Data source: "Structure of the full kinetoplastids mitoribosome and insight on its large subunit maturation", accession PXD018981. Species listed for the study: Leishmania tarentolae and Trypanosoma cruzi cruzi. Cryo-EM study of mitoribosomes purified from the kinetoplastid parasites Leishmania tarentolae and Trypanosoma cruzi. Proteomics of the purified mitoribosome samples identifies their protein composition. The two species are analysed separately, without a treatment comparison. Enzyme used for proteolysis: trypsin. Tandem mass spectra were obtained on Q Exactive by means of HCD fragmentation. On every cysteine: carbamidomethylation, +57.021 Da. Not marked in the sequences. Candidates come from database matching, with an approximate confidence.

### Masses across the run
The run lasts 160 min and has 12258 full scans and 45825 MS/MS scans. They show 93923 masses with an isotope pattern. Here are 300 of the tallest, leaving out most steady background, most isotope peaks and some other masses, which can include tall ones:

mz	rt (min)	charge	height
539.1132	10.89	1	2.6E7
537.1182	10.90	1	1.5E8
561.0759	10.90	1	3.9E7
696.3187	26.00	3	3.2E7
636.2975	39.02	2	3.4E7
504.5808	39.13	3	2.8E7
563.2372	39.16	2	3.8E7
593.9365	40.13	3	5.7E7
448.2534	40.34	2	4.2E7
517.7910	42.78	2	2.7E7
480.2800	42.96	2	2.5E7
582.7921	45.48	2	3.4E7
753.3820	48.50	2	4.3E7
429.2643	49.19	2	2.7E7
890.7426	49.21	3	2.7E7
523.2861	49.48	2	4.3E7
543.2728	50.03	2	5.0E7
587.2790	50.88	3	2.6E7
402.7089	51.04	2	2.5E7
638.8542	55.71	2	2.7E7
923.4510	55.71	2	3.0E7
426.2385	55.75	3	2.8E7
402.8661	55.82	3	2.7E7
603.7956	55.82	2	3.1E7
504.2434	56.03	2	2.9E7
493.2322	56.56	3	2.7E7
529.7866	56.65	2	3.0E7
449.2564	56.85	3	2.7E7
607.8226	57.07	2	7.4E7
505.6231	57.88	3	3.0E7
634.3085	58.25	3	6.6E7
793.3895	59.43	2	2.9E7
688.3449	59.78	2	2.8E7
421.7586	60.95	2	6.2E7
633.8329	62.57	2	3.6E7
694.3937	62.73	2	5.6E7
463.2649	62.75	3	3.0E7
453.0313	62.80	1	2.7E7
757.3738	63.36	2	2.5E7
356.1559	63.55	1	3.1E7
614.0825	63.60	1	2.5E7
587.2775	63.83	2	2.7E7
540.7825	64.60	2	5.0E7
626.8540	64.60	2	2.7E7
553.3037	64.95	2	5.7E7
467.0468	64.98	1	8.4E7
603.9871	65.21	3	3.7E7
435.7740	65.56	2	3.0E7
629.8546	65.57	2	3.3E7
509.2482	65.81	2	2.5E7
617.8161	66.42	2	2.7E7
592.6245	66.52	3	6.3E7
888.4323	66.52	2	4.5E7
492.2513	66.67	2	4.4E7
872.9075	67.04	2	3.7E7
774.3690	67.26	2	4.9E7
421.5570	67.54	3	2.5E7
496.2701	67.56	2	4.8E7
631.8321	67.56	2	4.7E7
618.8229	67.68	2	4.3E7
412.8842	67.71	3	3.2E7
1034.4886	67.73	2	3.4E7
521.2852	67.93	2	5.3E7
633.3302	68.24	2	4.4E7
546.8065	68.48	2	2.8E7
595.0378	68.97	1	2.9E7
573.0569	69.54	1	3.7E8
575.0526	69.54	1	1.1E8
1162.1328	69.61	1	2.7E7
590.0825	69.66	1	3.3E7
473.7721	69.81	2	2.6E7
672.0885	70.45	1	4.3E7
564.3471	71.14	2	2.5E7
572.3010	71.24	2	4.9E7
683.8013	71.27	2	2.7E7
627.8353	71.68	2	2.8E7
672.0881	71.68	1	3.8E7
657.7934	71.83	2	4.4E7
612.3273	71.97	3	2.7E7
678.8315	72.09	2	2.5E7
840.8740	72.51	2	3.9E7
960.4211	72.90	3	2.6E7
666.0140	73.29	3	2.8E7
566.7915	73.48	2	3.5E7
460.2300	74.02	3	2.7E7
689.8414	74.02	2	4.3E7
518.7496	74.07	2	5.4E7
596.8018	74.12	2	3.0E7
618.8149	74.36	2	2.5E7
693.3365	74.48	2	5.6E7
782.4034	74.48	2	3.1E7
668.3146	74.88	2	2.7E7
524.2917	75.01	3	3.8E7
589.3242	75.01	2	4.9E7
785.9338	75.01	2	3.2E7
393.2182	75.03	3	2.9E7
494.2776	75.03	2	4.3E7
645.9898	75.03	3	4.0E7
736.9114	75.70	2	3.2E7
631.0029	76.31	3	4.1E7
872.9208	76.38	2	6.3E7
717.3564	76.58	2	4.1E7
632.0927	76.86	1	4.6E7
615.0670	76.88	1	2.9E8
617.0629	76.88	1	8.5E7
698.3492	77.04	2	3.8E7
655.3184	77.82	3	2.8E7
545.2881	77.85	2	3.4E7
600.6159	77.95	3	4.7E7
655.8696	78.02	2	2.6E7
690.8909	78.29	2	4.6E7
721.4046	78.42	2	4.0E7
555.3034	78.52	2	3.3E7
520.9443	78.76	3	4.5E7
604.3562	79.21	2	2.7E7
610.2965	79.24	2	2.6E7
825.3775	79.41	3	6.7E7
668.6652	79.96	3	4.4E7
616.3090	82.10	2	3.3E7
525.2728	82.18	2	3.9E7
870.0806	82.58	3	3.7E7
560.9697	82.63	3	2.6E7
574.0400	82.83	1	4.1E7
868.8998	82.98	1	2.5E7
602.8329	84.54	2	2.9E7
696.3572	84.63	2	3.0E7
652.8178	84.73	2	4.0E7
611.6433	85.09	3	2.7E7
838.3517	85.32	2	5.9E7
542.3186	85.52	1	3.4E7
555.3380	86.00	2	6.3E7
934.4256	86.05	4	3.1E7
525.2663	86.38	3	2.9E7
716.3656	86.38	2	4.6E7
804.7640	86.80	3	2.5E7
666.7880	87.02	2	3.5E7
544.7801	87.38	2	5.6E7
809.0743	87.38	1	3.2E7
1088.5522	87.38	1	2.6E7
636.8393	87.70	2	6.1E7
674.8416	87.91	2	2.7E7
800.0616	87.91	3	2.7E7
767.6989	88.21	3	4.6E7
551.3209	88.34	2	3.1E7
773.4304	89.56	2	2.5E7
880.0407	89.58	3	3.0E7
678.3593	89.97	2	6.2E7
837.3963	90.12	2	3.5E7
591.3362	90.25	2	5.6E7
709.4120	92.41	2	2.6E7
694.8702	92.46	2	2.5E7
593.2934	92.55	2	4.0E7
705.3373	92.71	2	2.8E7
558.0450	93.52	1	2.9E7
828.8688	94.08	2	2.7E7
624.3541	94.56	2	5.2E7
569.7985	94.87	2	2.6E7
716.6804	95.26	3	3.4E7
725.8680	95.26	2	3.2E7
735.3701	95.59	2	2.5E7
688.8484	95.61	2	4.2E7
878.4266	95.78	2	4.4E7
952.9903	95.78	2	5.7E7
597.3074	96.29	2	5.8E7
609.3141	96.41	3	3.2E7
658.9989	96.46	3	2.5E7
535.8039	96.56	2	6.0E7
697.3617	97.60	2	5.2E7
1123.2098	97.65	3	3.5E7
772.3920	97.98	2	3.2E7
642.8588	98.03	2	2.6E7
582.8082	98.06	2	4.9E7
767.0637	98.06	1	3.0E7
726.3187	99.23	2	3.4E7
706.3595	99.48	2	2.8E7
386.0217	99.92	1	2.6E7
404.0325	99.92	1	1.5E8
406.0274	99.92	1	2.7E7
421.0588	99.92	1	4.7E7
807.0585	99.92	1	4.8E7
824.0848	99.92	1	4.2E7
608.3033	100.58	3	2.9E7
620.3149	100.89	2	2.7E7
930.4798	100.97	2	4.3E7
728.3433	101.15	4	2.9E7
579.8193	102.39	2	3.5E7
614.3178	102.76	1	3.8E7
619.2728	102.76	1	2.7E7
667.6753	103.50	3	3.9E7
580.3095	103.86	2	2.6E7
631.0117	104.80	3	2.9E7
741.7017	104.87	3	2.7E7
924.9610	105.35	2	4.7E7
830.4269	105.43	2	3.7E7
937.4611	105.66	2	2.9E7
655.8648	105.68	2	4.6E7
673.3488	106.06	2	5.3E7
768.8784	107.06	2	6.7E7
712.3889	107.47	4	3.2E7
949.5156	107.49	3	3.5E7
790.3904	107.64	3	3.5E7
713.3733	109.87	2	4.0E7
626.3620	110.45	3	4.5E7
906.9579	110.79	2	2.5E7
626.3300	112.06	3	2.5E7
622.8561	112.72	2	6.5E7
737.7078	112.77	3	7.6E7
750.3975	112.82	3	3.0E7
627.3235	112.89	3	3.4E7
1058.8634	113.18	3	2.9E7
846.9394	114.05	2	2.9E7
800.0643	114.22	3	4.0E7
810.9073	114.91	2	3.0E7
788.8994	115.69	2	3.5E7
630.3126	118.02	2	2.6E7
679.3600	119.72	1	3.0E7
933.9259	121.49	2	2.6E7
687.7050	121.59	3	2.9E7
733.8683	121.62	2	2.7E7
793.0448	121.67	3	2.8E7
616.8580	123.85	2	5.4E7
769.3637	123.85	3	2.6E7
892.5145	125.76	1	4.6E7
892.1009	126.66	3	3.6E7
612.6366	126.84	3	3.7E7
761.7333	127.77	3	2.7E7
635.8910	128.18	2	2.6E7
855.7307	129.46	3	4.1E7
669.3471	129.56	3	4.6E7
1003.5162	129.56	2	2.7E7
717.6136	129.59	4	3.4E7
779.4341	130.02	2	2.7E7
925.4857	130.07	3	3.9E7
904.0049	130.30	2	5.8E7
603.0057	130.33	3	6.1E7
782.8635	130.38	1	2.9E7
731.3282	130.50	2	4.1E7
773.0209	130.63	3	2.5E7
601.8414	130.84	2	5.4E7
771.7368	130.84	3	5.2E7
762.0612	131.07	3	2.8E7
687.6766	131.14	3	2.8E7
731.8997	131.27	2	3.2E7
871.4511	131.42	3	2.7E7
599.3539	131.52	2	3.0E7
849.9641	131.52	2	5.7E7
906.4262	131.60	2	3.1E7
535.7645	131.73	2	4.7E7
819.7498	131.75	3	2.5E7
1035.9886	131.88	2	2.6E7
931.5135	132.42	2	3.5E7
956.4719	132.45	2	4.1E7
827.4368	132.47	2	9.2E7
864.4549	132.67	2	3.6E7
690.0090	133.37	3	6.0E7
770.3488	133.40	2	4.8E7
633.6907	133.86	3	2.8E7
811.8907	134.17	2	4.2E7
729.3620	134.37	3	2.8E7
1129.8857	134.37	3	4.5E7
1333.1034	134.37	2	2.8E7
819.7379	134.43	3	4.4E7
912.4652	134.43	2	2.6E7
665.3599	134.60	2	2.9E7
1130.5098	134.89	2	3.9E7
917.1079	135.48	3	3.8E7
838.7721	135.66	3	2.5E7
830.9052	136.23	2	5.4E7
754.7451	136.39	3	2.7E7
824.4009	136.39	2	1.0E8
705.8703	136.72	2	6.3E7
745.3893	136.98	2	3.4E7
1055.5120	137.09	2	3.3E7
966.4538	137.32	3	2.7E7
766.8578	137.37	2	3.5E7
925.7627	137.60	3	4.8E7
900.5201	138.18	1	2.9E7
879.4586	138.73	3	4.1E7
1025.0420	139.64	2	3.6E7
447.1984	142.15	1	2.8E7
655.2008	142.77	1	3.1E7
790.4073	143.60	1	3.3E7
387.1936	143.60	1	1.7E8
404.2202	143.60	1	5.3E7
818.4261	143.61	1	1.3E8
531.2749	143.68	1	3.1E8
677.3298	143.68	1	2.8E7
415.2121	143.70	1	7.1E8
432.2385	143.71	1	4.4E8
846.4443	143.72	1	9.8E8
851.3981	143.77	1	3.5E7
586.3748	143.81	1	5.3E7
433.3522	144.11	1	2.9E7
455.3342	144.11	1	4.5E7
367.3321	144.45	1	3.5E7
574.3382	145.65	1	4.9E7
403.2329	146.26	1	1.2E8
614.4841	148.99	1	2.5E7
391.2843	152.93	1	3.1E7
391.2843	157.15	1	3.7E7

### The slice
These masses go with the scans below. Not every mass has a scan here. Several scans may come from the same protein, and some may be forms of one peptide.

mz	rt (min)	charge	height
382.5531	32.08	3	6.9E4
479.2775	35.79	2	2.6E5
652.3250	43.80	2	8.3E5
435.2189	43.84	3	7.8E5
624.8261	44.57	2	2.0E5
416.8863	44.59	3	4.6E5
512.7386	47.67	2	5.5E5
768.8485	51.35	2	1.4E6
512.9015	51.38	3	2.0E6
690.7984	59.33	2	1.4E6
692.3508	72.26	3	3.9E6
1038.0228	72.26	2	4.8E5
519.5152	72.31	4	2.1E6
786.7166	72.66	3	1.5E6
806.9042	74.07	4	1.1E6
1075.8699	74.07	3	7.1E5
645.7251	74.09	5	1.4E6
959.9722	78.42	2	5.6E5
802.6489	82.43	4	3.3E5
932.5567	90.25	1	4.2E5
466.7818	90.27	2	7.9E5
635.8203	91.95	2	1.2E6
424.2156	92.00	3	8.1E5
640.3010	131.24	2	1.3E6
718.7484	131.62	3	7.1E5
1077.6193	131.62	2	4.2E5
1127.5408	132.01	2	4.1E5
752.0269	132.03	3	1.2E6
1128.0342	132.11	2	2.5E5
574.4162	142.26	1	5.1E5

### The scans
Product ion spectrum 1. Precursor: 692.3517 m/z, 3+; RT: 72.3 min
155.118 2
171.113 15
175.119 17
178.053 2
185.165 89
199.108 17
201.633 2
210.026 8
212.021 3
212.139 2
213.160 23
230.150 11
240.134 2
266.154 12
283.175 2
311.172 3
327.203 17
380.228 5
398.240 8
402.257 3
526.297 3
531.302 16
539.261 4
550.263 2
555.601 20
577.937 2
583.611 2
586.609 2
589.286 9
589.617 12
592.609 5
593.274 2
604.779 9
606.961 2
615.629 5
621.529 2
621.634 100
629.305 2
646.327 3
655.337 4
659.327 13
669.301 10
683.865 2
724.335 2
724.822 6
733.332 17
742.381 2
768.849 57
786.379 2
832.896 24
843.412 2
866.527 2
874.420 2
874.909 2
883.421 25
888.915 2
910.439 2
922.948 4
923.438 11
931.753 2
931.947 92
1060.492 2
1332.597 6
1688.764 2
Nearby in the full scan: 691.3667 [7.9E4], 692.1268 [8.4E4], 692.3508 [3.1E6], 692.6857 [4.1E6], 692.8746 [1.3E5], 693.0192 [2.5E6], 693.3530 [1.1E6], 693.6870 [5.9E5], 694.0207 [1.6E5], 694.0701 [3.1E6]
Identified fragments: {"171.113": "int(PT-28)", "175.119": "y1", "185.165": "a2", "199.108": "int(PT)", "201.633": "y3(2+)", "212.139": "int(TK-18)", "213.160": "b2", "230.150": "int(TK)", "266.154": "y4(2+)", "327.203": "int(PTK)", "398.240": "int(PTKA)", "402.257": "y3", "526.297": "int(PTKAQ)", "531.302": "y4", "539.261": "y9(2+)", "589.286": "y15(3+)", "589.617": "y15(3+) 13C", "604.779": "y10(2+)", "621.634": "y16(3+)", "629.305": "y5-17", "646.327": "y5", "655.337": "int(PTKAQE)", "659.327": "y17(3+)", "669.301": "y11(2+)", "724.822": "y12-17(2+)", "733.332": "y12(2+)", "742.381": "y6-17", "768.849": "y13(2+)", "832.896": "y14(2+)", "874.420": "y15-18(2+)", "874.909": "y15-17(2+)", "883.421": "y15(2+)", "922.948": "y16-18(2+)", "923.438": "y16-17(2+)", "931.947": "y16(2+)", "1060.492": "y9-17"}
Proposed sequence: VLPTKAQEMGCTLDEARR
P(correct): 99%
Protein: C2H2-type domain-containing protein (LtaPh_2903700, A0A640KKP7)

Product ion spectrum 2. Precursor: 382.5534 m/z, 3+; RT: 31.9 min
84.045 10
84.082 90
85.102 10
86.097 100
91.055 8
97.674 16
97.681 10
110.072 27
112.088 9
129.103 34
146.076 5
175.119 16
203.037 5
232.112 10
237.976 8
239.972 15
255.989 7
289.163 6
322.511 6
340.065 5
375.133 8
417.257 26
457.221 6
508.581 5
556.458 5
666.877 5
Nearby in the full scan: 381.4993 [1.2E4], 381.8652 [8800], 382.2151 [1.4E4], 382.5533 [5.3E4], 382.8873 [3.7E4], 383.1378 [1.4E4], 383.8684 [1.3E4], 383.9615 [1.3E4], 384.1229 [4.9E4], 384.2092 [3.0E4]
Identified fragments: {"84.082": "imm. K-17", "86.097": "imm. L/I", "112.088": "imm. R-17", "175.119": "y1", "289.163": "y2", "375.133": "int(CVD)", "417.257": "y3"}
Proposed sequence: KCVDLIKNR
P(correct): 65%
Protein: 40S ribosomal protein S4 (LtaPh_1311141, A0A640KBM0), if the peptide is right

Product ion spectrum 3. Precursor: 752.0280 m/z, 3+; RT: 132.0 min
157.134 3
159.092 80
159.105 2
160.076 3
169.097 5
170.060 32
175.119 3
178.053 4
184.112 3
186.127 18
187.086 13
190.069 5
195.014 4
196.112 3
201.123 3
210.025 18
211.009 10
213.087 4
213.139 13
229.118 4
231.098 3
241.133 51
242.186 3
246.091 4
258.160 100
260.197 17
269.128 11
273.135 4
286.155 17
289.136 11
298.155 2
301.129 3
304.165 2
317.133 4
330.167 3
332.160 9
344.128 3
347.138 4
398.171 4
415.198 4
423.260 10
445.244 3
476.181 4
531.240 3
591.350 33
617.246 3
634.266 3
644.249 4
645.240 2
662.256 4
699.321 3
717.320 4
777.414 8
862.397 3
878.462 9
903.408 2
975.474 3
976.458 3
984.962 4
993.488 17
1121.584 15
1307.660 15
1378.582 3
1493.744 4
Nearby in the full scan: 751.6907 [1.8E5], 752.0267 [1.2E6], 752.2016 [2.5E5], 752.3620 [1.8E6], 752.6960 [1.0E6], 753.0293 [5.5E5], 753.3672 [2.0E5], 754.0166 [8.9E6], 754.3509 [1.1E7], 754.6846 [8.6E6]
Identified fragments: {"159.092": "imm. W", "169.097": "int(PA)", "201.123": "int(VE-28)", "213.087": "int(ET-18)", "229.118": "int(VE)", "231.098": "int(ET)", "242.186": "y2-18", "246.091": "int(MN)", "258.160": "a2", "260.197": "y2", "273.135": "int(NW-28)", "286.155": "b2", "301.129": "int(NW)", "330.167": "int(VET)", "332.160": "int(PAY)", "347.138": "int(TMN)", "415.198": "b3", "423.260": "y3", "445.244": "int(PAYL)", "476.181": "int(ETMN)", "591.350": "y5", "777.414": "y7", "878.462": "y8", "975.474": "y9-18", "976.458": "y9-17", "984.962": "y16(2+)", "993.488": "y9", "1121.584": "y10", "1307.660": "y11", "1493.744": "y12"}
Proposed sequence: WVETMNWWKDTGEPAYLK
P(correct): 99%
Protein: C2H2-type domain-containing protein (LtaPh_2903700, A0A640KKP7)

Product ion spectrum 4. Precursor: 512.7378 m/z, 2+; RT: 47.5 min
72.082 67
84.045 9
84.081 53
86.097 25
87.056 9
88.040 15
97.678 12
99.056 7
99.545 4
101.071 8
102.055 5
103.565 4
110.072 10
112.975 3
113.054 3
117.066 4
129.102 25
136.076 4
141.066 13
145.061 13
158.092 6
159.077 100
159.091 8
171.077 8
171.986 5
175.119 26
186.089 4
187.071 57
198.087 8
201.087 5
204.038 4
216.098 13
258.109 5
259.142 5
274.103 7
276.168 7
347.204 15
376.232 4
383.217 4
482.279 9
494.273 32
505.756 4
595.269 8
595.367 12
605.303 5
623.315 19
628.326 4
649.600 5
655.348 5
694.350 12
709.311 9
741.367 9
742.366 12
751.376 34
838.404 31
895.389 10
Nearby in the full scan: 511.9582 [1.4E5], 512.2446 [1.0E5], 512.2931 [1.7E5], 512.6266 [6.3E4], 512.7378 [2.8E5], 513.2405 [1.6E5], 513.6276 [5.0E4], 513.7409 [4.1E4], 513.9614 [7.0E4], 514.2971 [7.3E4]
Identified fragments: {"84.045": "imm. E-18", "88.040": "a1", "102.055": "imm. E", "117.066": "int(SG-28)", "145.061": "int(SG)", "158.092": "y1-17", "159.077": "a2", "175.119": "y1", "187.071": "b2", "198.087": "int(ASG-18)", "201.087": "int(AE)", "216.098": "int(ASG)", "258.109": "int(GAE)", "259.142": "y2-17", "274.103": "b3", "276.168": "y2", "347.204": "y3", "494.273": "y4", "605.303": "y5-18", "623.315": "y5", "694.350": "y6", "751.376": "y7", "838.404": "y8"}
Proposed sequence: DASGAEFATR
P(correct): 99%
Protein: 40S ribosomal protein S4 (LtaPh_1311141, A0A640KBM0)

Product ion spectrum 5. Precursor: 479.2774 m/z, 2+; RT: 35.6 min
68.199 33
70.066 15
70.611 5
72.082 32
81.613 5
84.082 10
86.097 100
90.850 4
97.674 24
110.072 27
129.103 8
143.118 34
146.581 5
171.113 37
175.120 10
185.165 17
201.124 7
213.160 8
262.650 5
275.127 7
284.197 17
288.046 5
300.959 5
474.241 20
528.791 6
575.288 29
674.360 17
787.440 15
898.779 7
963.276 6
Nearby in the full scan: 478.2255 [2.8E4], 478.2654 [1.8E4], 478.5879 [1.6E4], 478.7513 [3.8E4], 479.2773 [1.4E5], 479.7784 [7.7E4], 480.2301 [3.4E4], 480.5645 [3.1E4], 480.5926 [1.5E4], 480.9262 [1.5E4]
Identified fragments: {"72.082": "imm. V", "86.097": "imm. L/I", "143.118": "a2", "171.113": "b2", "175.120": "y1", "185.165": "int(VI-28)", "201.124": "int(VT)", "213.160": "int(VI)", "284.197": "b3", "474.241": "y5", "575.288": "y6", "674.360": "y7", "787.440": "y8"}
Proposed sequence: AVIVTGGANR
P(correct): 99%
Protein: 40S ribosomal protein S4 (LtaPh_1311141, A0A640KBM0)

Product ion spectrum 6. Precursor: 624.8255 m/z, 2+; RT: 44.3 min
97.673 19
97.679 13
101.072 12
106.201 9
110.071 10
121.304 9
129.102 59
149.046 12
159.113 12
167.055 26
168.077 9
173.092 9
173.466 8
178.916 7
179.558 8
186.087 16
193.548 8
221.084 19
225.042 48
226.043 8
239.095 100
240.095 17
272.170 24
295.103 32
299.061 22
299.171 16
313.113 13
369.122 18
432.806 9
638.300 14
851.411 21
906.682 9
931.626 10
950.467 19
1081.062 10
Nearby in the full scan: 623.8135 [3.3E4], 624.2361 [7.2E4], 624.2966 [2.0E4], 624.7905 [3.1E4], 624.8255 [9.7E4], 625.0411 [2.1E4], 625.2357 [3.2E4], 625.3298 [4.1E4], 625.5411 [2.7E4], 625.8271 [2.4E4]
Identified fragments: {"101.072": "a1", "110.071": "imm. H", "168.077": "b2-18", "186.087": "b2", "272.170": "y2", "299.171": "b3", "638.300": "y5", "851.411": "y7"}
Proposed sequence: QGLVNVDNHPR
P(correct): 99%
Protein: 40S ribosomal protein S4 (LtaPh_1311141, A0A640KBM0)

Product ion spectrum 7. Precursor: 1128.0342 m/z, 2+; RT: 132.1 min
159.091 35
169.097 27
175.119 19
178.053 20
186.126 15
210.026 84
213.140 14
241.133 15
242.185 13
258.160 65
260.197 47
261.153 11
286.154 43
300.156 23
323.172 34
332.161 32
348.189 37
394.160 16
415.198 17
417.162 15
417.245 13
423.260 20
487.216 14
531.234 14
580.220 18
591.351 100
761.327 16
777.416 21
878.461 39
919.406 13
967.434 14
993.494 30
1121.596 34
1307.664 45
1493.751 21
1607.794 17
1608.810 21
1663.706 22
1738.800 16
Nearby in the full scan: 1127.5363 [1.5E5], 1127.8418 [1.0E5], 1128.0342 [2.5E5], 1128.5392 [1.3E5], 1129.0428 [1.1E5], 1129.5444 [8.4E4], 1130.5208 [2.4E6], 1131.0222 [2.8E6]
Identified fragments: {"159.091": "imm. W", "169.097": "int(PA)", "242.185": "y2-18", "258.160": "a2", "260.197": "y2", "286.154": "b2", "332.161": "int(PAY)", "415.198": "b3", "423.260": "y3", "591.351": "y5", "761.327": "b6", "777.416": "y7", "878.461": "y8", "993.494": "y9", "1121.596": "y10", "1307.664": "y11", "1493.751": "y12", "1607.794": "y13", "1608.810": "y13 13C", "1663.706": "b13", "1738.800": "y14"}
Proposed sequence: WVETMNWWKDTGEPAYLK selected as M+1
P(correct): 99%
Protein: C2H2-type domain-containing protein (LtaPh_2903700, A0A640KKP7)

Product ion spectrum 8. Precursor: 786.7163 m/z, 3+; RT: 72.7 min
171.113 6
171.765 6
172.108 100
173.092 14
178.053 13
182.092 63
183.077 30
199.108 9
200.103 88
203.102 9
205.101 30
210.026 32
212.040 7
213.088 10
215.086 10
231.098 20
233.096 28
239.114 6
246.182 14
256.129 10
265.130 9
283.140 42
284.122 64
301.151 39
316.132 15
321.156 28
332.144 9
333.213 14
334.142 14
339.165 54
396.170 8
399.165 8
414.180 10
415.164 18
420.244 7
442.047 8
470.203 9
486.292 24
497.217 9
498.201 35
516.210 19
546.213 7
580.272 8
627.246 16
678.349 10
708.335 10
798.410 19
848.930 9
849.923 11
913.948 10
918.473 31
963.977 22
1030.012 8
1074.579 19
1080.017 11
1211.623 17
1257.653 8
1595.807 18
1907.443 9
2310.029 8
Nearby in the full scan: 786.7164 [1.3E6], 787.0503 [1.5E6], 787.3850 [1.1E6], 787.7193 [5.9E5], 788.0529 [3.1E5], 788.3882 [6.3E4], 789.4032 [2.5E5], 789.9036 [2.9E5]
Identified fragments: {"171.113": "int(TP-28)", "172.108": "a2", "173.092": "int(AT)", "182.092": "b2-18", "183.077": "b2-17", "199.108": "int(TP)", "200.103": "b2", "203.102": "int(TE-28)", "205.101": "int(TM-28)", "213.088": "int(TE-18)", "215.086": "int(TM-18)", "231.098": "int(TE)", "233.096": "int(TM)", "246.182": "y2", "283.140": "b3-18", "284.122": "b3-17", "301.151": "b3", "316.132": "int(TMT-18)", "332.144": "int(TET)", "333.213": "y3", "334.142": "int(TMT)", "414.180": "b4-18", "415.164": "b4-17", "420.244": "y4", "516.210": "b5-17", "580.272": "y5", "678.349": "int(PTWHR)", "708.335": "y6", "798.410": "y13(2+)", "848.930": "y14(2+)", "918.473": "y8", "963.977": "y16(2+)", "1074.579": "y9", "1080.017": "y18(2+)", "1211.623": "y10", "1595.807": "y13"}
Proposed sequence: QATMTETPTWHRPLQCSSVK
P(correct): 99%
Protein: C2H2-type domain-containing protein (LtaPh_2903700, A0A640KKP7)

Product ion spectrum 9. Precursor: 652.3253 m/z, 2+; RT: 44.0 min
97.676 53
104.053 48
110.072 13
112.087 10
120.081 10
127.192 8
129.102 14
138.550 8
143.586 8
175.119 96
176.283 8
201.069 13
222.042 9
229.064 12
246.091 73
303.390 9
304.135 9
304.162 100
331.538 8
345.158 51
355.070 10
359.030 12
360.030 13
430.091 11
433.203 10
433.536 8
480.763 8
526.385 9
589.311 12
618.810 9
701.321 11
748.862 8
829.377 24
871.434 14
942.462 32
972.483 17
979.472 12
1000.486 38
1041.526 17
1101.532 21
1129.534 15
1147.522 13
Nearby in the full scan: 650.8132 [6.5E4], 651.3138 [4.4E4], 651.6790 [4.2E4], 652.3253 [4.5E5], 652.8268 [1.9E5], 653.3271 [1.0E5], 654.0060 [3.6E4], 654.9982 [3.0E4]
Identified fragments: {"104.053": "imm. M", "112.087": "imm. R-17", "175.119": "y1", "229.064": "b2-17", "246.091": "b2", "304.162": "y2", "345.158": "b3", "433.203": "y3", "589.311": "y4", "701.321": "y5-17", "829.377": "y6-17", "871.434": "b7", "942.462": "y7-17", "1000.486": "b8", "1041.526": "y8-17", "1101.532": "a9", "1129.534": "b9"}
Proposed sequence: MNVIQEREER
P(correct): 99%
Protein: 40S ribosomal protein S4 (LtaPh_1311141, A0A640KBM0)

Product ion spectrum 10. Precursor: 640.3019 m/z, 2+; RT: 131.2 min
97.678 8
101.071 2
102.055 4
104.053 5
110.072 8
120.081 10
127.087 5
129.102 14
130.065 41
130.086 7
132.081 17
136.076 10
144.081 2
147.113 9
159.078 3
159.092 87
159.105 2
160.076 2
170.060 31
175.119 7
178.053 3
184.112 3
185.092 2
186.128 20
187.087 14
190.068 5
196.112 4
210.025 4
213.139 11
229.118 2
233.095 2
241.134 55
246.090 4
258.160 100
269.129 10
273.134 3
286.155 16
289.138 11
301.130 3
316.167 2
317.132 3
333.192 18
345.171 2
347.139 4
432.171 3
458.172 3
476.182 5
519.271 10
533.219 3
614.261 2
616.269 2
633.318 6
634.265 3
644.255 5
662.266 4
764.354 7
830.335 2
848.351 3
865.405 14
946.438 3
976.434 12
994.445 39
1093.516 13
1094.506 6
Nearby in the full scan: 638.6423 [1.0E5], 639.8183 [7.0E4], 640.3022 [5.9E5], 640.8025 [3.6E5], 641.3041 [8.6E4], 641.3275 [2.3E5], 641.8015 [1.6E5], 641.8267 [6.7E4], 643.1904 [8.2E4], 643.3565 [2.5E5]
Compared with scan 3, the neutral mass is about 974.47 Da lighter. Recurring here: that scan's b2. Moved by the same mass: scan 3's y10 to 147.113 (y1 here), y11 to 333.192 (y2 here), y12 to 519.271 (y3 here).
Identified fragments: {"102.055": "imm. E", "104.053": "imm. M", "129.102": "y1-18", "130.086": "y1-17", "147.113": "y1", "159.092": "imm. W", "229.118": "int(VE)", "233.095": "int(TM)", "246.090": "int(MN)", "258.160": "a2", "273.134": "int(NW-28)", "286.155": "b2", "301.130": "int(NW)", "316.167": "y2-17", "333.192": "y2", "347.139": "int(TMN)", "432.171": "int(MNW)", "476.182": "int(ETMN)", "519.271": "y3", "533.219": "int(TMNW)", "633.318": "y4", "764.354": "y5", "865.405": "y6", "976.434": "y7-18", "994.445": "y7", "1093.516": "y8"}
Proposed sequence: WVETMNWWK
P(correct): 99%
Protein: C2H2-type domain-containing protein (LtaPh_2903700, A0A640KKP7)

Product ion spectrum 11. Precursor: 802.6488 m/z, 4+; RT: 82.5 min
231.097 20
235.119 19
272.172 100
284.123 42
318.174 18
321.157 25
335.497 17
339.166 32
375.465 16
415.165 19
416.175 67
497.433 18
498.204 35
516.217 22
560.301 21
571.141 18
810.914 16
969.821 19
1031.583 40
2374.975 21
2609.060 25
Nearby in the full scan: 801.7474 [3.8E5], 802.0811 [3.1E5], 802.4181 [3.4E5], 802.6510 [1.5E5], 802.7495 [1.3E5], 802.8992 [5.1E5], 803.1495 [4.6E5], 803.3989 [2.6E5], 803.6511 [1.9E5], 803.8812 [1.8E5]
Identified fragments: {"272.172": "y2", "284.123": "b3", "415.165": "b4", "498.204": "b5-18", "516.217": "b5"}
Proposed sequence: [Gln->pyro-Glu]-QATMTETPTWHRPLQCSSVKQEVKEPR
P(correct): 60%
Protein: C2H2-type domain-containing protein (LtaPh_2903700, A0A640KKP7), if the peptide is right

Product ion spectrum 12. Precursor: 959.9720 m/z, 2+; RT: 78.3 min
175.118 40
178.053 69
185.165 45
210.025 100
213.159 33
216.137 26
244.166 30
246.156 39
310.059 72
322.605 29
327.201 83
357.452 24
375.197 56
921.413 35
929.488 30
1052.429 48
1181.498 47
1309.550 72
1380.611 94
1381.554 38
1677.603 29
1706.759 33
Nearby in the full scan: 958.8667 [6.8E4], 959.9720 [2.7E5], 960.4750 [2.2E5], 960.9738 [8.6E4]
Relative to scan 1, the neutral mass is about 156.10 Da lighter. Recurring here: that scan's b2 and y1. Moved by the same mass: that scan's y3 to 246.156 (y2 here), y4 to 375.197 (y3 here).
Identified fragments: {"175.118": "y1", "185.165": "a2", "213.159": "b2", "246.156": "y2", "327.201": "int(PTK)", "375.197": "y3", "921.413": "y8", "1181.498": "y10", "1309.550": "y11", "1706.759": "y15"}
Proposed sequence: VLPTKAQEMGCTLDEAR
P(correct): 99%
Protein: C2H2-type domain-containing protein (LtaPh_2903700, A0A640KKP7)

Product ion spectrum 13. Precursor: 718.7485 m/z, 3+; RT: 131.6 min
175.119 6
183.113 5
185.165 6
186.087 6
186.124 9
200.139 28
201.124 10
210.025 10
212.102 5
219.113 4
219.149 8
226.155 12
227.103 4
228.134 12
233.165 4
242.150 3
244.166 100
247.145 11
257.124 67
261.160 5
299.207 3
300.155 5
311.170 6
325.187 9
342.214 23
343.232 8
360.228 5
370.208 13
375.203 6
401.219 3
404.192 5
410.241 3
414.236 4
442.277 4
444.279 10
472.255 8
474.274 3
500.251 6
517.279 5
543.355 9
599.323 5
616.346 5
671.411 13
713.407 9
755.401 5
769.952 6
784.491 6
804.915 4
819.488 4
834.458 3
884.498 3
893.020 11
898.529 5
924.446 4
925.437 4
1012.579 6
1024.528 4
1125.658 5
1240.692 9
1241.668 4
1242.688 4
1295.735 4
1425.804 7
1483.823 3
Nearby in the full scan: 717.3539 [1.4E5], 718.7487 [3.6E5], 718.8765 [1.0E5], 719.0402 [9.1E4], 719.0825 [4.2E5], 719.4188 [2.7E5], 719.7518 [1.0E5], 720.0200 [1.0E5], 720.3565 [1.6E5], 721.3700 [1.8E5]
Identified fragments: {"183.113": "int(VT-18)", "186.087": "int(AN)", "186.124": "int(GK)", "200.139": "int(NI-28)", "201.124": "int(VT)", "219.149": "int(FV-28)", "226.155": "y2-18", "228.134": "int(NI)", "233.165": "int(IF-28)", "242.150": "int(LQ)", "244.166": "y2", "247.145": "int(FV)", "257.124": "b3", "261.160": "int(IF)", "299.207": "int(IGK)", "342.214": "a4", "343.232": "y3", "360.228": "int(IFV)", "370.208": "b4", "375.203": "int(NIF)", "414.236": "int(IGKD)", "444.279": "y4", "474.274": "int(NIFV)", "500.251": "b5-17", "517.279": "b5", "543.355": "y5", "599.323": "b6-17", "616.346": "b6", "671.411": "y6", "713.407": "y13(2+)", "769.952": "y14(2+)", "784.491": "y7", "819.488": "y15(2+)", "884.498": "y16-17(2+)", "893.020": "y16(2+)", "898.529": "y8", "1012.579": "y9", "1125.658": "y10", "1240.692": "y11", "1425.804": "y13", "1483.823": "b14"}
Proposed sequence: AANIFVIGKDLNNLQVTVPK
P(correct): 99%
Protein: 40S ribosomal protein S4 (LtaPh_1311141, A0A640KBM0)

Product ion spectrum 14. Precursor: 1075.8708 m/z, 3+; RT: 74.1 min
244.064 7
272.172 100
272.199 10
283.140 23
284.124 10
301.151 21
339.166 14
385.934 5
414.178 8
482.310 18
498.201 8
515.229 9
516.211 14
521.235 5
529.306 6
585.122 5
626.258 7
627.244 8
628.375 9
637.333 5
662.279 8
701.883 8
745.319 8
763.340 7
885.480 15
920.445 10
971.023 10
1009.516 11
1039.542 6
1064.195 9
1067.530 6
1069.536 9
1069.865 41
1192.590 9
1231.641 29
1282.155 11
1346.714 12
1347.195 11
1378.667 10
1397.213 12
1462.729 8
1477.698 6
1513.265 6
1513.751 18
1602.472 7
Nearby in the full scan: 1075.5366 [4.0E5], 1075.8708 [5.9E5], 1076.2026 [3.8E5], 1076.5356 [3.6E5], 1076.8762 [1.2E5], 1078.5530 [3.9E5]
Identified fragments: {"272.172": "y2", "283.140": "b3-18", "284.124": "b3-17", "301.151": "b3", "414.178": "b4-18", "515.229": "b5-18", "516.211": "b5-17", "529.306": "y4", "628.375": "y5", "662.279": "b6", "745.319": "b7-18", "763.340": "b7", "885.480": "y7", "971.023": "y16(2+)", "1039.542": "y17(2+)", "1069.536": "parent-18(3+)", "1069.865": "parent-17(3+)", "1231.641": "y20(2+)", "1282.155": "y21(2+)", "1397.213": "y23(2+)", "1462.729": "y24(2+)", "1513.265": "y25(2+)"}
Proposed sequence: QATMTETPTWHRPLQCSSVKQEVKEPR selected as M+1
P(correct): 90%
Protein: C2H2-type domain-containing protein (LtaPh_2903700, A0A640KKP7)

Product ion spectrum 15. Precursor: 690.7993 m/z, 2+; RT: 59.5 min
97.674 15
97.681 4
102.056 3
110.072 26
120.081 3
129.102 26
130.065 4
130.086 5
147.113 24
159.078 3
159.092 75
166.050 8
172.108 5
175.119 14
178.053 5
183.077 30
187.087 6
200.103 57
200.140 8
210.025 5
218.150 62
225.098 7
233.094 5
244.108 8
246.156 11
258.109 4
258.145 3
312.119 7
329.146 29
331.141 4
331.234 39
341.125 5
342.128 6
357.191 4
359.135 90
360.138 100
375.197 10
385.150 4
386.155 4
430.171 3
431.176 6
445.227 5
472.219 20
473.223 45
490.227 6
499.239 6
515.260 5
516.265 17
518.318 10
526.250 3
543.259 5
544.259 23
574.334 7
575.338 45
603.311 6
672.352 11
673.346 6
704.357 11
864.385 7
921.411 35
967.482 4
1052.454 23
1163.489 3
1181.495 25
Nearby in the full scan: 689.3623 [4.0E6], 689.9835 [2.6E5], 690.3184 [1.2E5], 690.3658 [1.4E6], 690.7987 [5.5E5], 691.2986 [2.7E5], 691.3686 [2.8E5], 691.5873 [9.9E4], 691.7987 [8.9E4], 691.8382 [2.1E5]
Relative to scan 12, this peptide measures about 538.35 Da lighter. Shared peaks include that scan's y1, y2, y3, y8 and y10.
Identified fragments: {"102.056": "imm. E", "172.108": "a2", "175.119": "y1", "183.077": "b2-17", "200.103": "b2", "246.156": "y2", "312.119": "b3-17", "329.146": "b3", "357.191": "y3-18", "375.197": "y3", "472.219": "y4-18", "490.227": "y4", "603.311": "y5", "704.357": "y6", "864.385": "y7", "921.411": "y8", "1052.454": "y9", "1163.489": "y10-18", "1181.495": "y10"}
Proposed sequence: AQEMGCTLDEAR
P(correct): 99%
Protein: C2H2-type domain-containing protein (LtaPh_2903700, A0A640KKP7)

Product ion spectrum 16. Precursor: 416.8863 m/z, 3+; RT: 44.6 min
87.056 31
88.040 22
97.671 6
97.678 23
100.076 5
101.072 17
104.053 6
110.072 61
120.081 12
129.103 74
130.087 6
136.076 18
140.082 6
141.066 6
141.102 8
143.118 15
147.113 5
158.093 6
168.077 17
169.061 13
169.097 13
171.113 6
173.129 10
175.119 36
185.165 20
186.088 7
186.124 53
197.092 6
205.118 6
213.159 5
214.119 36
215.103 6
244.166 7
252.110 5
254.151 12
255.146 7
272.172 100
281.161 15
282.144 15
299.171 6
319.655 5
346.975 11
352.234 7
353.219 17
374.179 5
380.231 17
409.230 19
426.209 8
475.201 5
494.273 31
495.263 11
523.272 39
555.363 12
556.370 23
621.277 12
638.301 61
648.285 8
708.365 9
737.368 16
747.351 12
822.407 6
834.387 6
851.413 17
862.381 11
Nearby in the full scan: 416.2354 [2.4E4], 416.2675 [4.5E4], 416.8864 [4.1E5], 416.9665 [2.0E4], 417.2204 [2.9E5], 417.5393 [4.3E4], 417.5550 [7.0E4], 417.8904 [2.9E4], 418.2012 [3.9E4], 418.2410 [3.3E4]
The same neutral mass as scan 6, at another charge and at about the same time. Shared peaks include that scan's b2, b3, y2, y5 and y7.
Identified fragments: {"87.056": "imm. N", "88.040": "imm. D", "101.072": "a1", "110.072": "imm. H", "143.118": "int(GL-28)", "158.093": "a2", "168.077": "b2-18", "169.061": "b2-17", "171.113": "int(GL)", "175.119": "y1", "185.165": "int(LV-28)", "186.088": "b2", "186.124": "int(VN-28)", "205.118": "y3(2+)", "213.159": "int(LV)", "214.119": "int(VN)", "215.103": "int(VD)", "252.110": "int(NH)", "255.146": "y2-17", "272.172": "y2", "281.161": "b3-18", "282.144": "b3-17", "299.171": "b3", "319.655": "y5(2+)", "380.231": "b4-18", "409.230": "y3", "426.209": "y7(2+)", "494.273": "b5-18", "523.272": "y4", "621.277": "y5-17", "638.301": "y5", "708.365": "b7-18", "737.368": "y6", "822.407": "b8-18", "834.387": "y7-17", "851.413": "y7"}
Proposed sequence: QGLVNVDNHPR
P(correct): 99%
Protein: 40S ribosomal protein S4 (LtaPh_1311141, A0A640KBM0)

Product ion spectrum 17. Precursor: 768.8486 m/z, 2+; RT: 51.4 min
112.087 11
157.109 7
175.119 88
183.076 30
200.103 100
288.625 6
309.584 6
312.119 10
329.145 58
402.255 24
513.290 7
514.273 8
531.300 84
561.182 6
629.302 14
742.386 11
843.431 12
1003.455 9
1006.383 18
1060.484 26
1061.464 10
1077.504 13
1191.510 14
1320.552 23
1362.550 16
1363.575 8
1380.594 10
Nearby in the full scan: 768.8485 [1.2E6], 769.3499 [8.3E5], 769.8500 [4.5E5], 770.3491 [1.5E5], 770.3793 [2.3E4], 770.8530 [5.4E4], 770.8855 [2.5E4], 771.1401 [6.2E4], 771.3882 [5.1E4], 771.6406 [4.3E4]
Compared with scan 15, this peptide measures about 156.10 Da heavier. Shared peaks include scan 15's b2, b3 and y1. Shifted by that mass: scan 15's y2 to 402.255 (y3 here), y3 to 531.300 (y4 here), y8 to 1077.504 (y9 here).
Identified fragments: {"112.087": "imm. R-17", "157.109": "y1-18", "175.119": "y1", "183.076": "b2-17", "200.103": "b2", "312.119": "b3-17", "329.145": "b3", "402.255": "y3", "513.290": "y4-18", "514.273": "y4-17", "531.300": "y4", "629.302": "y5-17", "742.386": "y6-17", "843.431": "y7-17", "1003.455": "y8-17", "1006.383": "b9", "1060.484": "y9-17", "1077.504": "y9", "1191.510": "y10-17", "1320.552": "y11-17"}
Proposed sequence: AQEMGCTLDEARR
P(correct): 99%
Protein: C2H2-type domain-containing protein (LtaPh_2903700, A0A640KKP7)

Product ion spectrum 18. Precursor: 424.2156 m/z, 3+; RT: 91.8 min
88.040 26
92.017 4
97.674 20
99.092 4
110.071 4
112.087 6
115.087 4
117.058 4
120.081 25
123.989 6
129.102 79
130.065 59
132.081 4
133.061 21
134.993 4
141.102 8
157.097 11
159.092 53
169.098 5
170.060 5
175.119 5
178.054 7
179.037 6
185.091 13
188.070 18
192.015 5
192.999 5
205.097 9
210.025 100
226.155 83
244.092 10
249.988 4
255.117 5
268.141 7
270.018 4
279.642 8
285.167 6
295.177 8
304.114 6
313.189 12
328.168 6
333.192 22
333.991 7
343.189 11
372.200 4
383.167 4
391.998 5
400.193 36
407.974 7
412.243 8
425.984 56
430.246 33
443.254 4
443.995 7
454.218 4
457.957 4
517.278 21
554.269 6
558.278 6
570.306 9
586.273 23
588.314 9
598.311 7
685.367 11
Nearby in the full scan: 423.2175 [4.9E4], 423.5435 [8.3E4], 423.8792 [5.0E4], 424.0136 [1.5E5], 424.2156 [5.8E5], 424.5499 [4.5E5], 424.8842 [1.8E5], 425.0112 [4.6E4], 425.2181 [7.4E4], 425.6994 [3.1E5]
Identified fragments: {"88.040": "a1", "112.087": "imm. R-17", "159.092": "imm. W", "205.097": "y1", "244.092": "b2", "295.177": "int(SPK-18)", "313.189": "int(SPK)", "333.192": "y2", "343.189": "y6(2+)", "372.200": "a3", "383.167": "b3-17", "400.193": "b3", "430.246": "y3", "517.278": "y4", "558.278": "a4", "570.306": "y5-18", "586.273": "b4", "588.314": "y5", "685.367": "y6"}
Proposed sequence: DQRWPASPKW
P(correct): 99%
Protein: C2H2-type domain-containing protein (LtaPh_2903700, A0A640KKP7)

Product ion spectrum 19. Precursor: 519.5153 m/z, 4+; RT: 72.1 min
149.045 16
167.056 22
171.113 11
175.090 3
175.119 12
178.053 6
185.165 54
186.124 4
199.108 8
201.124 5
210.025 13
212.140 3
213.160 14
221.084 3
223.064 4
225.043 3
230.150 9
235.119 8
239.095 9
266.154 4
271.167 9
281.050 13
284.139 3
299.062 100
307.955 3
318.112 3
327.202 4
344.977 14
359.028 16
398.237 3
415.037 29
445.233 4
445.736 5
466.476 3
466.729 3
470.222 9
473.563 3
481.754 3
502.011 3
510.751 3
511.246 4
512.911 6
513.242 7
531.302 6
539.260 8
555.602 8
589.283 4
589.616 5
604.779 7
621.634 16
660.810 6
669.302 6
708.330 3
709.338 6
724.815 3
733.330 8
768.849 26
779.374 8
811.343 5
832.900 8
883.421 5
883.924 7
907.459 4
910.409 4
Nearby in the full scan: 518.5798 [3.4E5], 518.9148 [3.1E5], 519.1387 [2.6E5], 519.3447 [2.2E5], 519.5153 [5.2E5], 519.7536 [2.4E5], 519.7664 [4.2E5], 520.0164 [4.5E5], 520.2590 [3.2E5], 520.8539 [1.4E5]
Same neutral mass as scan 1, at another charge and at about the same time. Recurring here: that scan's y10(2+), y11(2+), y12(2+), y13(2+), y14(2+), y15(2+), y15(3+) and y16(3+).
Identified fragments: {"175.119": "y1", "185.165": "a2", "213.160": "b2", "266.154": "y4(2+)", "318.112": "int(EMG)", "327.202": "int(PTK)", "398.237": "int(PTKA)", "466.476": "y16(4+)", "466.729": "y16(4+) 13C", "510.751": "y8(2+)", "531.302": "y4", "539.260": "y9(2+)", "555.602": "y14(3+)", "589.283": "y15(3+)", "589.616": "y15(3+) 13C", "604.779": "y10(2+)", "621.634": "y16(3+)", "669.302": "y11(2+)", "724.815": "y12-17(2+)", "733.330": "y12(2+)", "768.849": "y13(2+)", "832.900": "y14(2+)", "883.421": "y15(2+)", "883.924": "y15(2+) 13C"}
Proposed sequence: VLPTKAQEMGCTLDEARR
P(correct): 99%
Protein: C2H2-type domain-containing protein (LtaPh_2903700, A0A640KKP7)

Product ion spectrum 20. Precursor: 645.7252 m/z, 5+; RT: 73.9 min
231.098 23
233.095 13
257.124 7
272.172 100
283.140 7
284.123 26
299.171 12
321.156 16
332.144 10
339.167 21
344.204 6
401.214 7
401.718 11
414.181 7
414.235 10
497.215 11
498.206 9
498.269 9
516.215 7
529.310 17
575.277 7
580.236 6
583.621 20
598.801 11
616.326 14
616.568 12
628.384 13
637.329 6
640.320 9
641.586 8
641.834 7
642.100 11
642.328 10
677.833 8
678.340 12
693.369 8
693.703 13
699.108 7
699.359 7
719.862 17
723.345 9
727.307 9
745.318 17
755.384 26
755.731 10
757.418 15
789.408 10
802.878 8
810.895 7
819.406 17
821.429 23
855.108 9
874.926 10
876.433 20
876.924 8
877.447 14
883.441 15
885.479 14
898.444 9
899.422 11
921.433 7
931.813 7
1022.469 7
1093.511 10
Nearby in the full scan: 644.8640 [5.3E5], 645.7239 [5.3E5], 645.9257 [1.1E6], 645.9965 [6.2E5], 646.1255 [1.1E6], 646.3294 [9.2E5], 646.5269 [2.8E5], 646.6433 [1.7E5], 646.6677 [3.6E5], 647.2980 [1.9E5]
Identified fragments: {"272.172": "y2", "283.140": "b3-18", "284.123": "b3-17", "332.144": "int(TET)", "401.214": "y3", "414.181": "b4-18", "516.215": "b5-17", "529.310": "y4", "628.384": "y5", "642.328": "parent-17(5+)", "693.369": "y17(3+)", "693.703": "y17(3+) 13C", "745.318": "b7-18", "755.384": "y18(3+)", "757.418": "y6", "821.429": "y20(3+)", "855.108": "y21(3+)", "885.479": "y7", "899.422": "b23(3+)", "931.813": "y23(3+)"}
Proposed sequence: QATMTETPTWHRPLQCSSVKQEVKEPR
P(correct): 90%
Protein: C2H2-type domain-containing protein (LtaPh_2903700, A0A640KKP7)

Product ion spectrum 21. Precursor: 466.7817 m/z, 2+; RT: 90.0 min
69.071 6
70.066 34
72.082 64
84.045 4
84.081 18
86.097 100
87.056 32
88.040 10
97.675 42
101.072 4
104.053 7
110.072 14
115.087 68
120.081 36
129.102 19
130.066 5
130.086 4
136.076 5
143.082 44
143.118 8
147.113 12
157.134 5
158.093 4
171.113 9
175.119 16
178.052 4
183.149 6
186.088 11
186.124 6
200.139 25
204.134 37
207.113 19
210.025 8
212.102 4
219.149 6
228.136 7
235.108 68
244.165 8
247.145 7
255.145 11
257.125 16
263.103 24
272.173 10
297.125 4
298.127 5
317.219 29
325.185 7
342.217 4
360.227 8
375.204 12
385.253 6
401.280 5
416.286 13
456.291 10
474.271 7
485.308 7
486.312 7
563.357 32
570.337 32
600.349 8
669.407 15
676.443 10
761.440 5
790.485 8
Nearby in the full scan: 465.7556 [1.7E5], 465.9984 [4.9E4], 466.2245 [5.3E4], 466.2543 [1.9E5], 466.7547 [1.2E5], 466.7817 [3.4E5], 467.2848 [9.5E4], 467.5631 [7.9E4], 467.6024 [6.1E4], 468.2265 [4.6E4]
Identified fragments: {"72.082": "imm. V", "84.081": "imm. K-17", "86.097": "imm. L/I", "87.056": "imm. N", "115.087": "a2", "120.081": "imm. F", "129.102": "y1-18", "130.086": "y1-17", "143.082": "b2", "143.118": "int(IG-28)", "147.113": "y1", "158.093": "int(AN-28)", "171.113": "int(IG)", "186.088": "int(AN)", "186.124": "y2-18", "200.139": "int(NI-28)", "204.134": "y2", "219.149": "int(FV-28)", "228.136": "int(NI)", "247.145": "int(FV)", "257.125": "b3", "317.219": "y3", "360.227": "int(IFV)", "375.204": "int(NIF)", "416.286": "y4", "474.271": "int(NIFV)", "563.357": "y5", "676.443": "y6", "790.485": "y7"}
Proposed sequence: AANIFVIGK
P(correct): 99%
Protein: 40S ribosomal protein S4 (LtaPh_1311141, A0A640KBM0)
Further peaks fit a co-eluting peptide: DFVNALPR, 2+, precursor 466.25. Ions: y1 175.119, b2 263.103, y2 272.173, y3 385.253, y4 456.291, y5 570.337, y6 669.407

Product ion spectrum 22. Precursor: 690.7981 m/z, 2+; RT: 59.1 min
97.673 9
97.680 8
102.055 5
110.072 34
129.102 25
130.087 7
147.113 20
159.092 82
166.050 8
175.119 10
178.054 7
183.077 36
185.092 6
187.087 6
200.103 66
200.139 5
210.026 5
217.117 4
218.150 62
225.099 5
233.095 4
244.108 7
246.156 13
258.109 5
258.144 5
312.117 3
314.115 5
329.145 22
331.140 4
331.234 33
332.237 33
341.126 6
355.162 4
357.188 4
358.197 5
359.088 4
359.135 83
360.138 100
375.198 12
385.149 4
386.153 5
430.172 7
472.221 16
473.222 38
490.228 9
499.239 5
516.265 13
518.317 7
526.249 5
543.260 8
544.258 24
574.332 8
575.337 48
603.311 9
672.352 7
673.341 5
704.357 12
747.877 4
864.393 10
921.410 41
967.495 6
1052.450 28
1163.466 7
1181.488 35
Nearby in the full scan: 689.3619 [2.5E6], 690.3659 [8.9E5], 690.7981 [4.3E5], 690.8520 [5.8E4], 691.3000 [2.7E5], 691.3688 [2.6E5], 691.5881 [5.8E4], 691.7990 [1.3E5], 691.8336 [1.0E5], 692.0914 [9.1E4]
Same precursor as scan 15 and at about the same time. Shared peaks include scan 15's y3, y4, y5, y6, y7, y8, y9 and y10.
Identified fragments: {"102.055": "imm. E", "175.119": "y1", "183.077": "b2-17", "200.103": "b2", "246.156": "y2", "312.117": "b3-17", "329.145": "b3", "357.188": "y3-18", "375.198": "y3", "490.228": "y4", "603.311": "y5", "704.357": "y6", "864.393": "y7", "921.410": "y8", "1052.450": "y9", "1181.488": "y10"}
Proposed sequence: AQEMGCTLDEAR
P(correct): 99%
Protein: C2H2-type domain-containing protein (LtaPh_2903700, A0A640KKP7)

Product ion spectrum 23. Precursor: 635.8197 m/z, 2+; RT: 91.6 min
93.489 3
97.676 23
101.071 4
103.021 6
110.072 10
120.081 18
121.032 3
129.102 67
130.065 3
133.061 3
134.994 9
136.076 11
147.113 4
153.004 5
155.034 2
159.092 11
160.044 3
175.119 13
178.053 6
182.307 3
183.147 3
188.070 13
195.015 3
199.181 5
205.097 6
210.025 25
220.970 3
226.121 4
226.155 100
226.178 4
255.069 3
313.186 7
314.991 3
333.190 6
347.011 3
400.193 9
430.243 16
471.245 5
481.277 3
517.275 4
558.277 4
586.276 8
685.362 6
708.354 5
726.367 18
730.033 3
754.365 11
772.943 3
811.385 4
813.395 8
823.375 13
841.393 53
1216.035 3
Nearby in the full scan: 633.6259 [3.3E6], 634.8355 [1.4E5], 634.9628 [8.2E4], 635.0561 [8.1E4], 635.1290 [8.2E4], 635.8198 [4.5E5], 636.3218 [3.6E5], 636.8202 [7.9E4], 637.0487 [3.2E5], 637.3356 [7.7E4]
The same neutral mass as scan 18, at another charge and at about the same time. Recurring here: scan 18's b3, b4, y1, y2, y3, y4 and y6.
Identified fragments: {"101.071": "imm. Q", "159.092": "imm. W", "205.097": "y1", "313.186": "int(SPK)", "333.190": "y2", "400.193": "b3", "430.243": "y3", "471.245": "int(QRW)", "481.277": "int(PASPK)", "517.275": "y4", "558.277": "a4", "586.276": "b4", "685.362": "y6", "726.367": "a6", "754.365": "b6", "813.395": "a7", "823.375": "b7-18", "841.393": "b7"}
Proposed sequence: DQRWPASPKW
P(correct): 99%
Protein: C2H2-type domain-containing protein (LtaPh_2903700, A0A640KKP7)

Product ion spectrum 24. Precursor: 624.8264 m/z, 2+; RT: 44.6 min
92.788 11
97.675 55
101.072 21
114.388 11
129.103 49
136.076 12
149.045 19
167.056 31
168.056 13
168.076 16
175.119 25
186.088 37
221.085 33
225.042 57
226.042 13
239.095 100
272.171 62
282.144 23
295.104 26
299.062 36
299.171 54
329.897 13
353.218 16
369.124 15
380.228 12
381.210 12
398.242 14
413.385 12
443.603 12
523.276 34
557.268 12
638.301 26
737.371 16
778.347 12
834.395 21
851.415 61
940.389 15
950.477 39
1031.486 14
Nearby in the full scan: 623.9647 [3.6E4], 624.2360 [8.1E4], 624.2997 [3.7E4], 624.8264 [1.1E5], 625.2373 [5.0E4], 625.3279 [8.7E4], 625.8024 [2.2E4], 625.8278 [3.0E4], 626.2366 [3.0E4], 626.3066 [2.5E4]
Same neutral mass as scan 16, in a different charge state and at about the same time. Recurring here: scan 16's b2, b3, y1, y2, y4, y5, y6 and y7.
Identified fragments: {"101.072": "a1", "168.076": "b2-18", "175.119": "y1", "186.088": "b2", "272.171": "y2", "282.144": "b3-17", "299.171": "b3", "380.228": "b4-18", "381.210": "b4-17", "398.242": "b4", "523.276": "y4", "638.301": "y5", "737.371": "y6", "834.395": "y7-17", "851.415": "y7", "950.477": "y8"}
Proposed sequence: QGLVNVDNHPR
P(correct): 99%
Protein: 40S ribosomal protein S4 (LtaPh_1311141, A0A640KBM0)

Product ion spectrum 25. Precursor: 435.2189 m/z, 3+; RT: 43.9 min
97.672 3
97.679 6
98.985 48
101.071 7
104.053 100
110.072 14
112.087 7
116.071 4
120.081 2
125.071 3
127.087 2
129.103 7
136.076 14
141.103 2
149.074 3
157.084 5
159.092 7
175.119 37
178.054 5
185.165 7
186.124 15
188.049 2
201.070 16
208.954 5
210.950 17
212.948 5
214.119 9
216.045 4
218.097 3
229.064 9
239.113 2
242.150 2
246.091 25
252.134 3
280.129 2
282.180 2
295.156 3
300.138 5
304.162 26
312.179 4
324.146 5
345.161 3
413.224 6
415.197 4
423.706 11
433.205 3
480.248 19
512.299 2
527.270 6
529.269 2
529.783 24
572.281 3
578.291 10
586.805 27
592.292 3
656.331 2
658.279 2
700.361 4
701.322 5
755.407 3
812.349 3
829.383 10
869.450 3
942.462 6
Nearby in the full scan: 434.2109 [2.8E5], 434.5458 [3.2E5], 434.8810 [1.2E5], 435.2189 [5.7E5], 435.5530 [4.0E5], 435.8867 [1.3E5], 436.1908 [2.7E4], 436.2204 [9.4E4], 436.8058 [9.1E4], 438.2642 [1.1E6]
Same neutral mass as scan 9, in a different charge state and at about the same time. The peaks in common include that scan's b2, b3, y1, y2 and y3.
Identified fragments: {"101.071": "imm. Q", "104.053": "imm. M", "112.087": "imm. R-17", "175.119": "y1", "186.124": "int(NV-28)", "214.119": "int(NV)", "218.097": "a2", "229.064": "b2-17", "242.150": "int(IQ)", "246.091": "b2", "295.156": "y4(2+)", "304.162": "y2", "345.161": "b3", "415.197": "y3-18", "423.706": "y6(2+)", "433.205": "y3", "480.248": "y7(2+)", "529.783": "y8(2+)", "572.281": "y4-17", "578.291": "y9-17(2+)", "586.805": "y9(2+)", "701.322": "y5-17", "829.383": "y6-17", "942.462": "y7-17"}
Proposed sequence: MNVIQEREER
P(correct): 99%
Protein: 40S ribosomal protein S4 (LtaPh_1311141, A0A640KBM0)

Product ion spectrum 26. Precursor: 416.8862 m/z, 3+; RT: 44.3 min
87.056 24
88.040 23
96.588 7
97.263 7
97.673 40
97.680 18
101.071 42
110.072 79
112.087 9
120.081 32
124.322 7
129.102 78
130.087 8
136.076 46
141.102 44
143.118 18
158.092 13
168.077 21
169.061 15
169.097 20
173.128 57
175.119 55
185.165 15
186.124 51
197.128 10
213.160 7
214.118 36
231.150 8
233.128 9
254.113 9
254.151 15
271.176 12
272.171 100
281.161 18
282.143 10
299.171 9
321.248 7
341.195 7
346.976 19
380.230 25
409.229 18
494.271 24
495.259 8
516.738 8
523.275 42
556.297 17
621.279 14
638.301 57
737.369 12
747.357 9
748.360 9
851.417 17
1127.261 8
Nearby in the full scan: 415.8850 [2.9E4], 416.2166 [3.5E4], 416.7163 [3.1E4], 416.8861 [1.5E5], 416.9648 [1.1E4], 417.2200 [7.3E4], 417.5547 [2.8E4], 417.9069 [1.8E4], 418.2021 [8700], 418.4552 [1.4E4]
Same precursor as scan 16 and at about the same time. Recurring here: scan 16's b3, y1, y2, y3, y4, y5, y6 and y7.
Identified fragments: {"87.056": "imm. N", "88.040": "imm. D", "101.071": "a1", "110.072": "imm. H", "112.087": "imm. R-17", "158.092": "a2", "168.077": "b2-18", "169.061": "b2-17", "175.119": "y1", "185.165": "int(LV-28)", "186.124": "int(VN-28)", "213.160": "int(LV)", "214.118": "int(VN)", "271.176": "a3", "272.171": "y2", "281.161": "b3-18", "282.143": "b3-17", "299.171": "b3", "380.230": "b4-18", "409.229": "y3", "494.271": "b5-18", "495.259": "b5-17", "523.275": "y4", "621.279": "y5-17", "638.301": "y5", "737.369": "y6", "851.417": "y7"}
Proposed sequence: QGLVNVDNHPR
P(correct): 99%
Protein: 40S ribosomal protein S4 (LtaPh_1311141, A0A640KBM0)

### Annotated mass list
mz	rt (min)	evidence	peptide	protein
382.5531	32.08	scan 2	KCVDLIKNR (uncertain)	40S ribosomal protein S4 (A0A640KBM0), if the peptide is right
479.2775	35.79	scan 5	AVIVTGGANR	40S ribosomal protein S4 (A0A640KBM0)
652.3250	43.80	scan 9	MNVIQEREER	40S ribosomal protein S4 (A0A640KBM0)
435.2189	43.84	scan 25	MNVIQEREER	40S ribosomal protein S4 (A0A640KBM0)
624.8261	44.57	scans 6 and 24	QGLVNVDNHPR	40S ribosomal protein S4 (A0A640KBM0)
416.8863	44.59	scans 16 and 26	QGLVNVDNHPR	40S ribosomal protein S4 (A0A640KBM0)
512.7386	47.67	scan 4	DASGAEFATR	40S ribosomal protein S4 (A0A640KBM0)
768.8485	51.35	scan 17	AQEMGCTLDEARR	C2H2-type domain-containing protein (A0A640KKP7)
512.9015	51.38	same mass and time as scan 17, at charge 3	AQEMGCTLDEARR	C2H2-type domain-containing protein (A0A640KKP7)
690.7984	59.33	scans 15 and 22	AQEMGCTLDEAR	C2H2-type domain-containing protein (A0A640KKP7)
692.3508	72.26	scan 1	VLPTKAQEMGCTLDEARR	C2H2-type domain-containing protein (A0A640KKP7)
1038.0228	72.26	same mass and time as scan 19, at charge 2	VLPTKAQEMGCTLDEARR	C2H2-type domain-containing protein (A0A640KKP7)
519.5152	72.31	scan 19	VLPTKAQEMGCTLDEARR	C2H2-type domain-containing protein (A0A640KKP7)
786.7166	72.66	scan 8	QATMTETPTWHRPLQCSSVK	C2H2-type domain-containing protein (A0A640KKP7)
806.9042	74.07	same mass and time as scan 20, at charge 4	QATMTETPTWHRPLQCSSVKQEVKEPR	C2H2-type domain-containing protein (A0A640KKP7)
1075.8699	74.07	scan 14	QATMTETPTWHRPLQCSSVKQEVKEPR selected as M+1	C2H2-type domain-containing protein (A0A640KKP7)
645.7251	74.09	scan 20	QATMTETPTWHRPLQCSSVKQEVKEPR	C2H2-type domain-containing protein (A0A640KKP7)
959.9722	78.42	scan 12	VLPTKAQEMGCTLDEAR	C2H2-type domain-containing protein (A0A640KKP7)
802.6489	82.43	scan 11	[Gln->pyro-Glu]-QATMTETPTWHRPLQCSSVKQEVKEPR (uncertain)	C2H2-type domain-containing protein (A0A640KKP7), if the peptide is right
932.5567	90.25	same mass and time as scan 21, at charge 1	AANIFVIGK	40S ribosomal protein S4 (A0A640KBM0)
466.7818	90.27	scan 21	AANIFVIGK	40S ribosomal protein S4 (A0A640KBM0)
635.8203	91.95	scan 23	DQRWPASPKW	C2H2-type domain-containing protein (A0A640KKP7)
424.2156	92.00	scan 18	DQRWPASPKW	C2H2-type domain-containing protein (A0A640KKP7)
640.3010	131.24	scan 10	WVETMNWWK	C2H2-type domain-containing protein (A0A640KKP7)
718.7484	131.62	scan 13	AANIFVIGKDLNNLQVTVPK	40S ribosomal protein S4 (A0A640KBM0)
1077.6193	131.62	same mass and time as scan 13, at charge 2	AANIFVIGKDLNNLQVTVPK	40S ribosomal protein S4 (A0A640KBM0)
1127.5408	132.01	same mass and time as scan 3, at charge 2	WVETMNWWKDTGEPAYLK	C2H2-type domain-containing protein (A0A640KKP7)
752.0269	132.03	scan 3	WVETMNWWKDTGEPAYLK	C2H2-type domain-containing protein (A0A640KKP7)
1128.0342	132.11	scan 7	WVETMNWWKDTGEPAYLK selected as M+1	C2H2-type domain-containing protein (A0A640KKP7)
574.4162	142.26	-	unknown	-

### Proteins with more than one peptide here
- Scans 1, 3, 7, 8, 10, 12, 14, 15, 17, 18, 19, 20, 22 and 23: 9 peptides of C2H2-type domain-containing protein (LtaPh_2903700, A0A640KKP7). These scans cover residues 87-104, 117-134 and 138-174 of its 174 residues. Scan 11 may belong here too.
- Scans 4, 5, 6, 9, 13, 16, 21, 24, 25 and 26: 6 peptides of 40S ribosomal protein S4 (LtaPh_1311141, A0A640KBM0). These scans cover residues 64-74, 177-186, 209-238 and 244-253 of its 273 residues. Scan 2 may belong here too.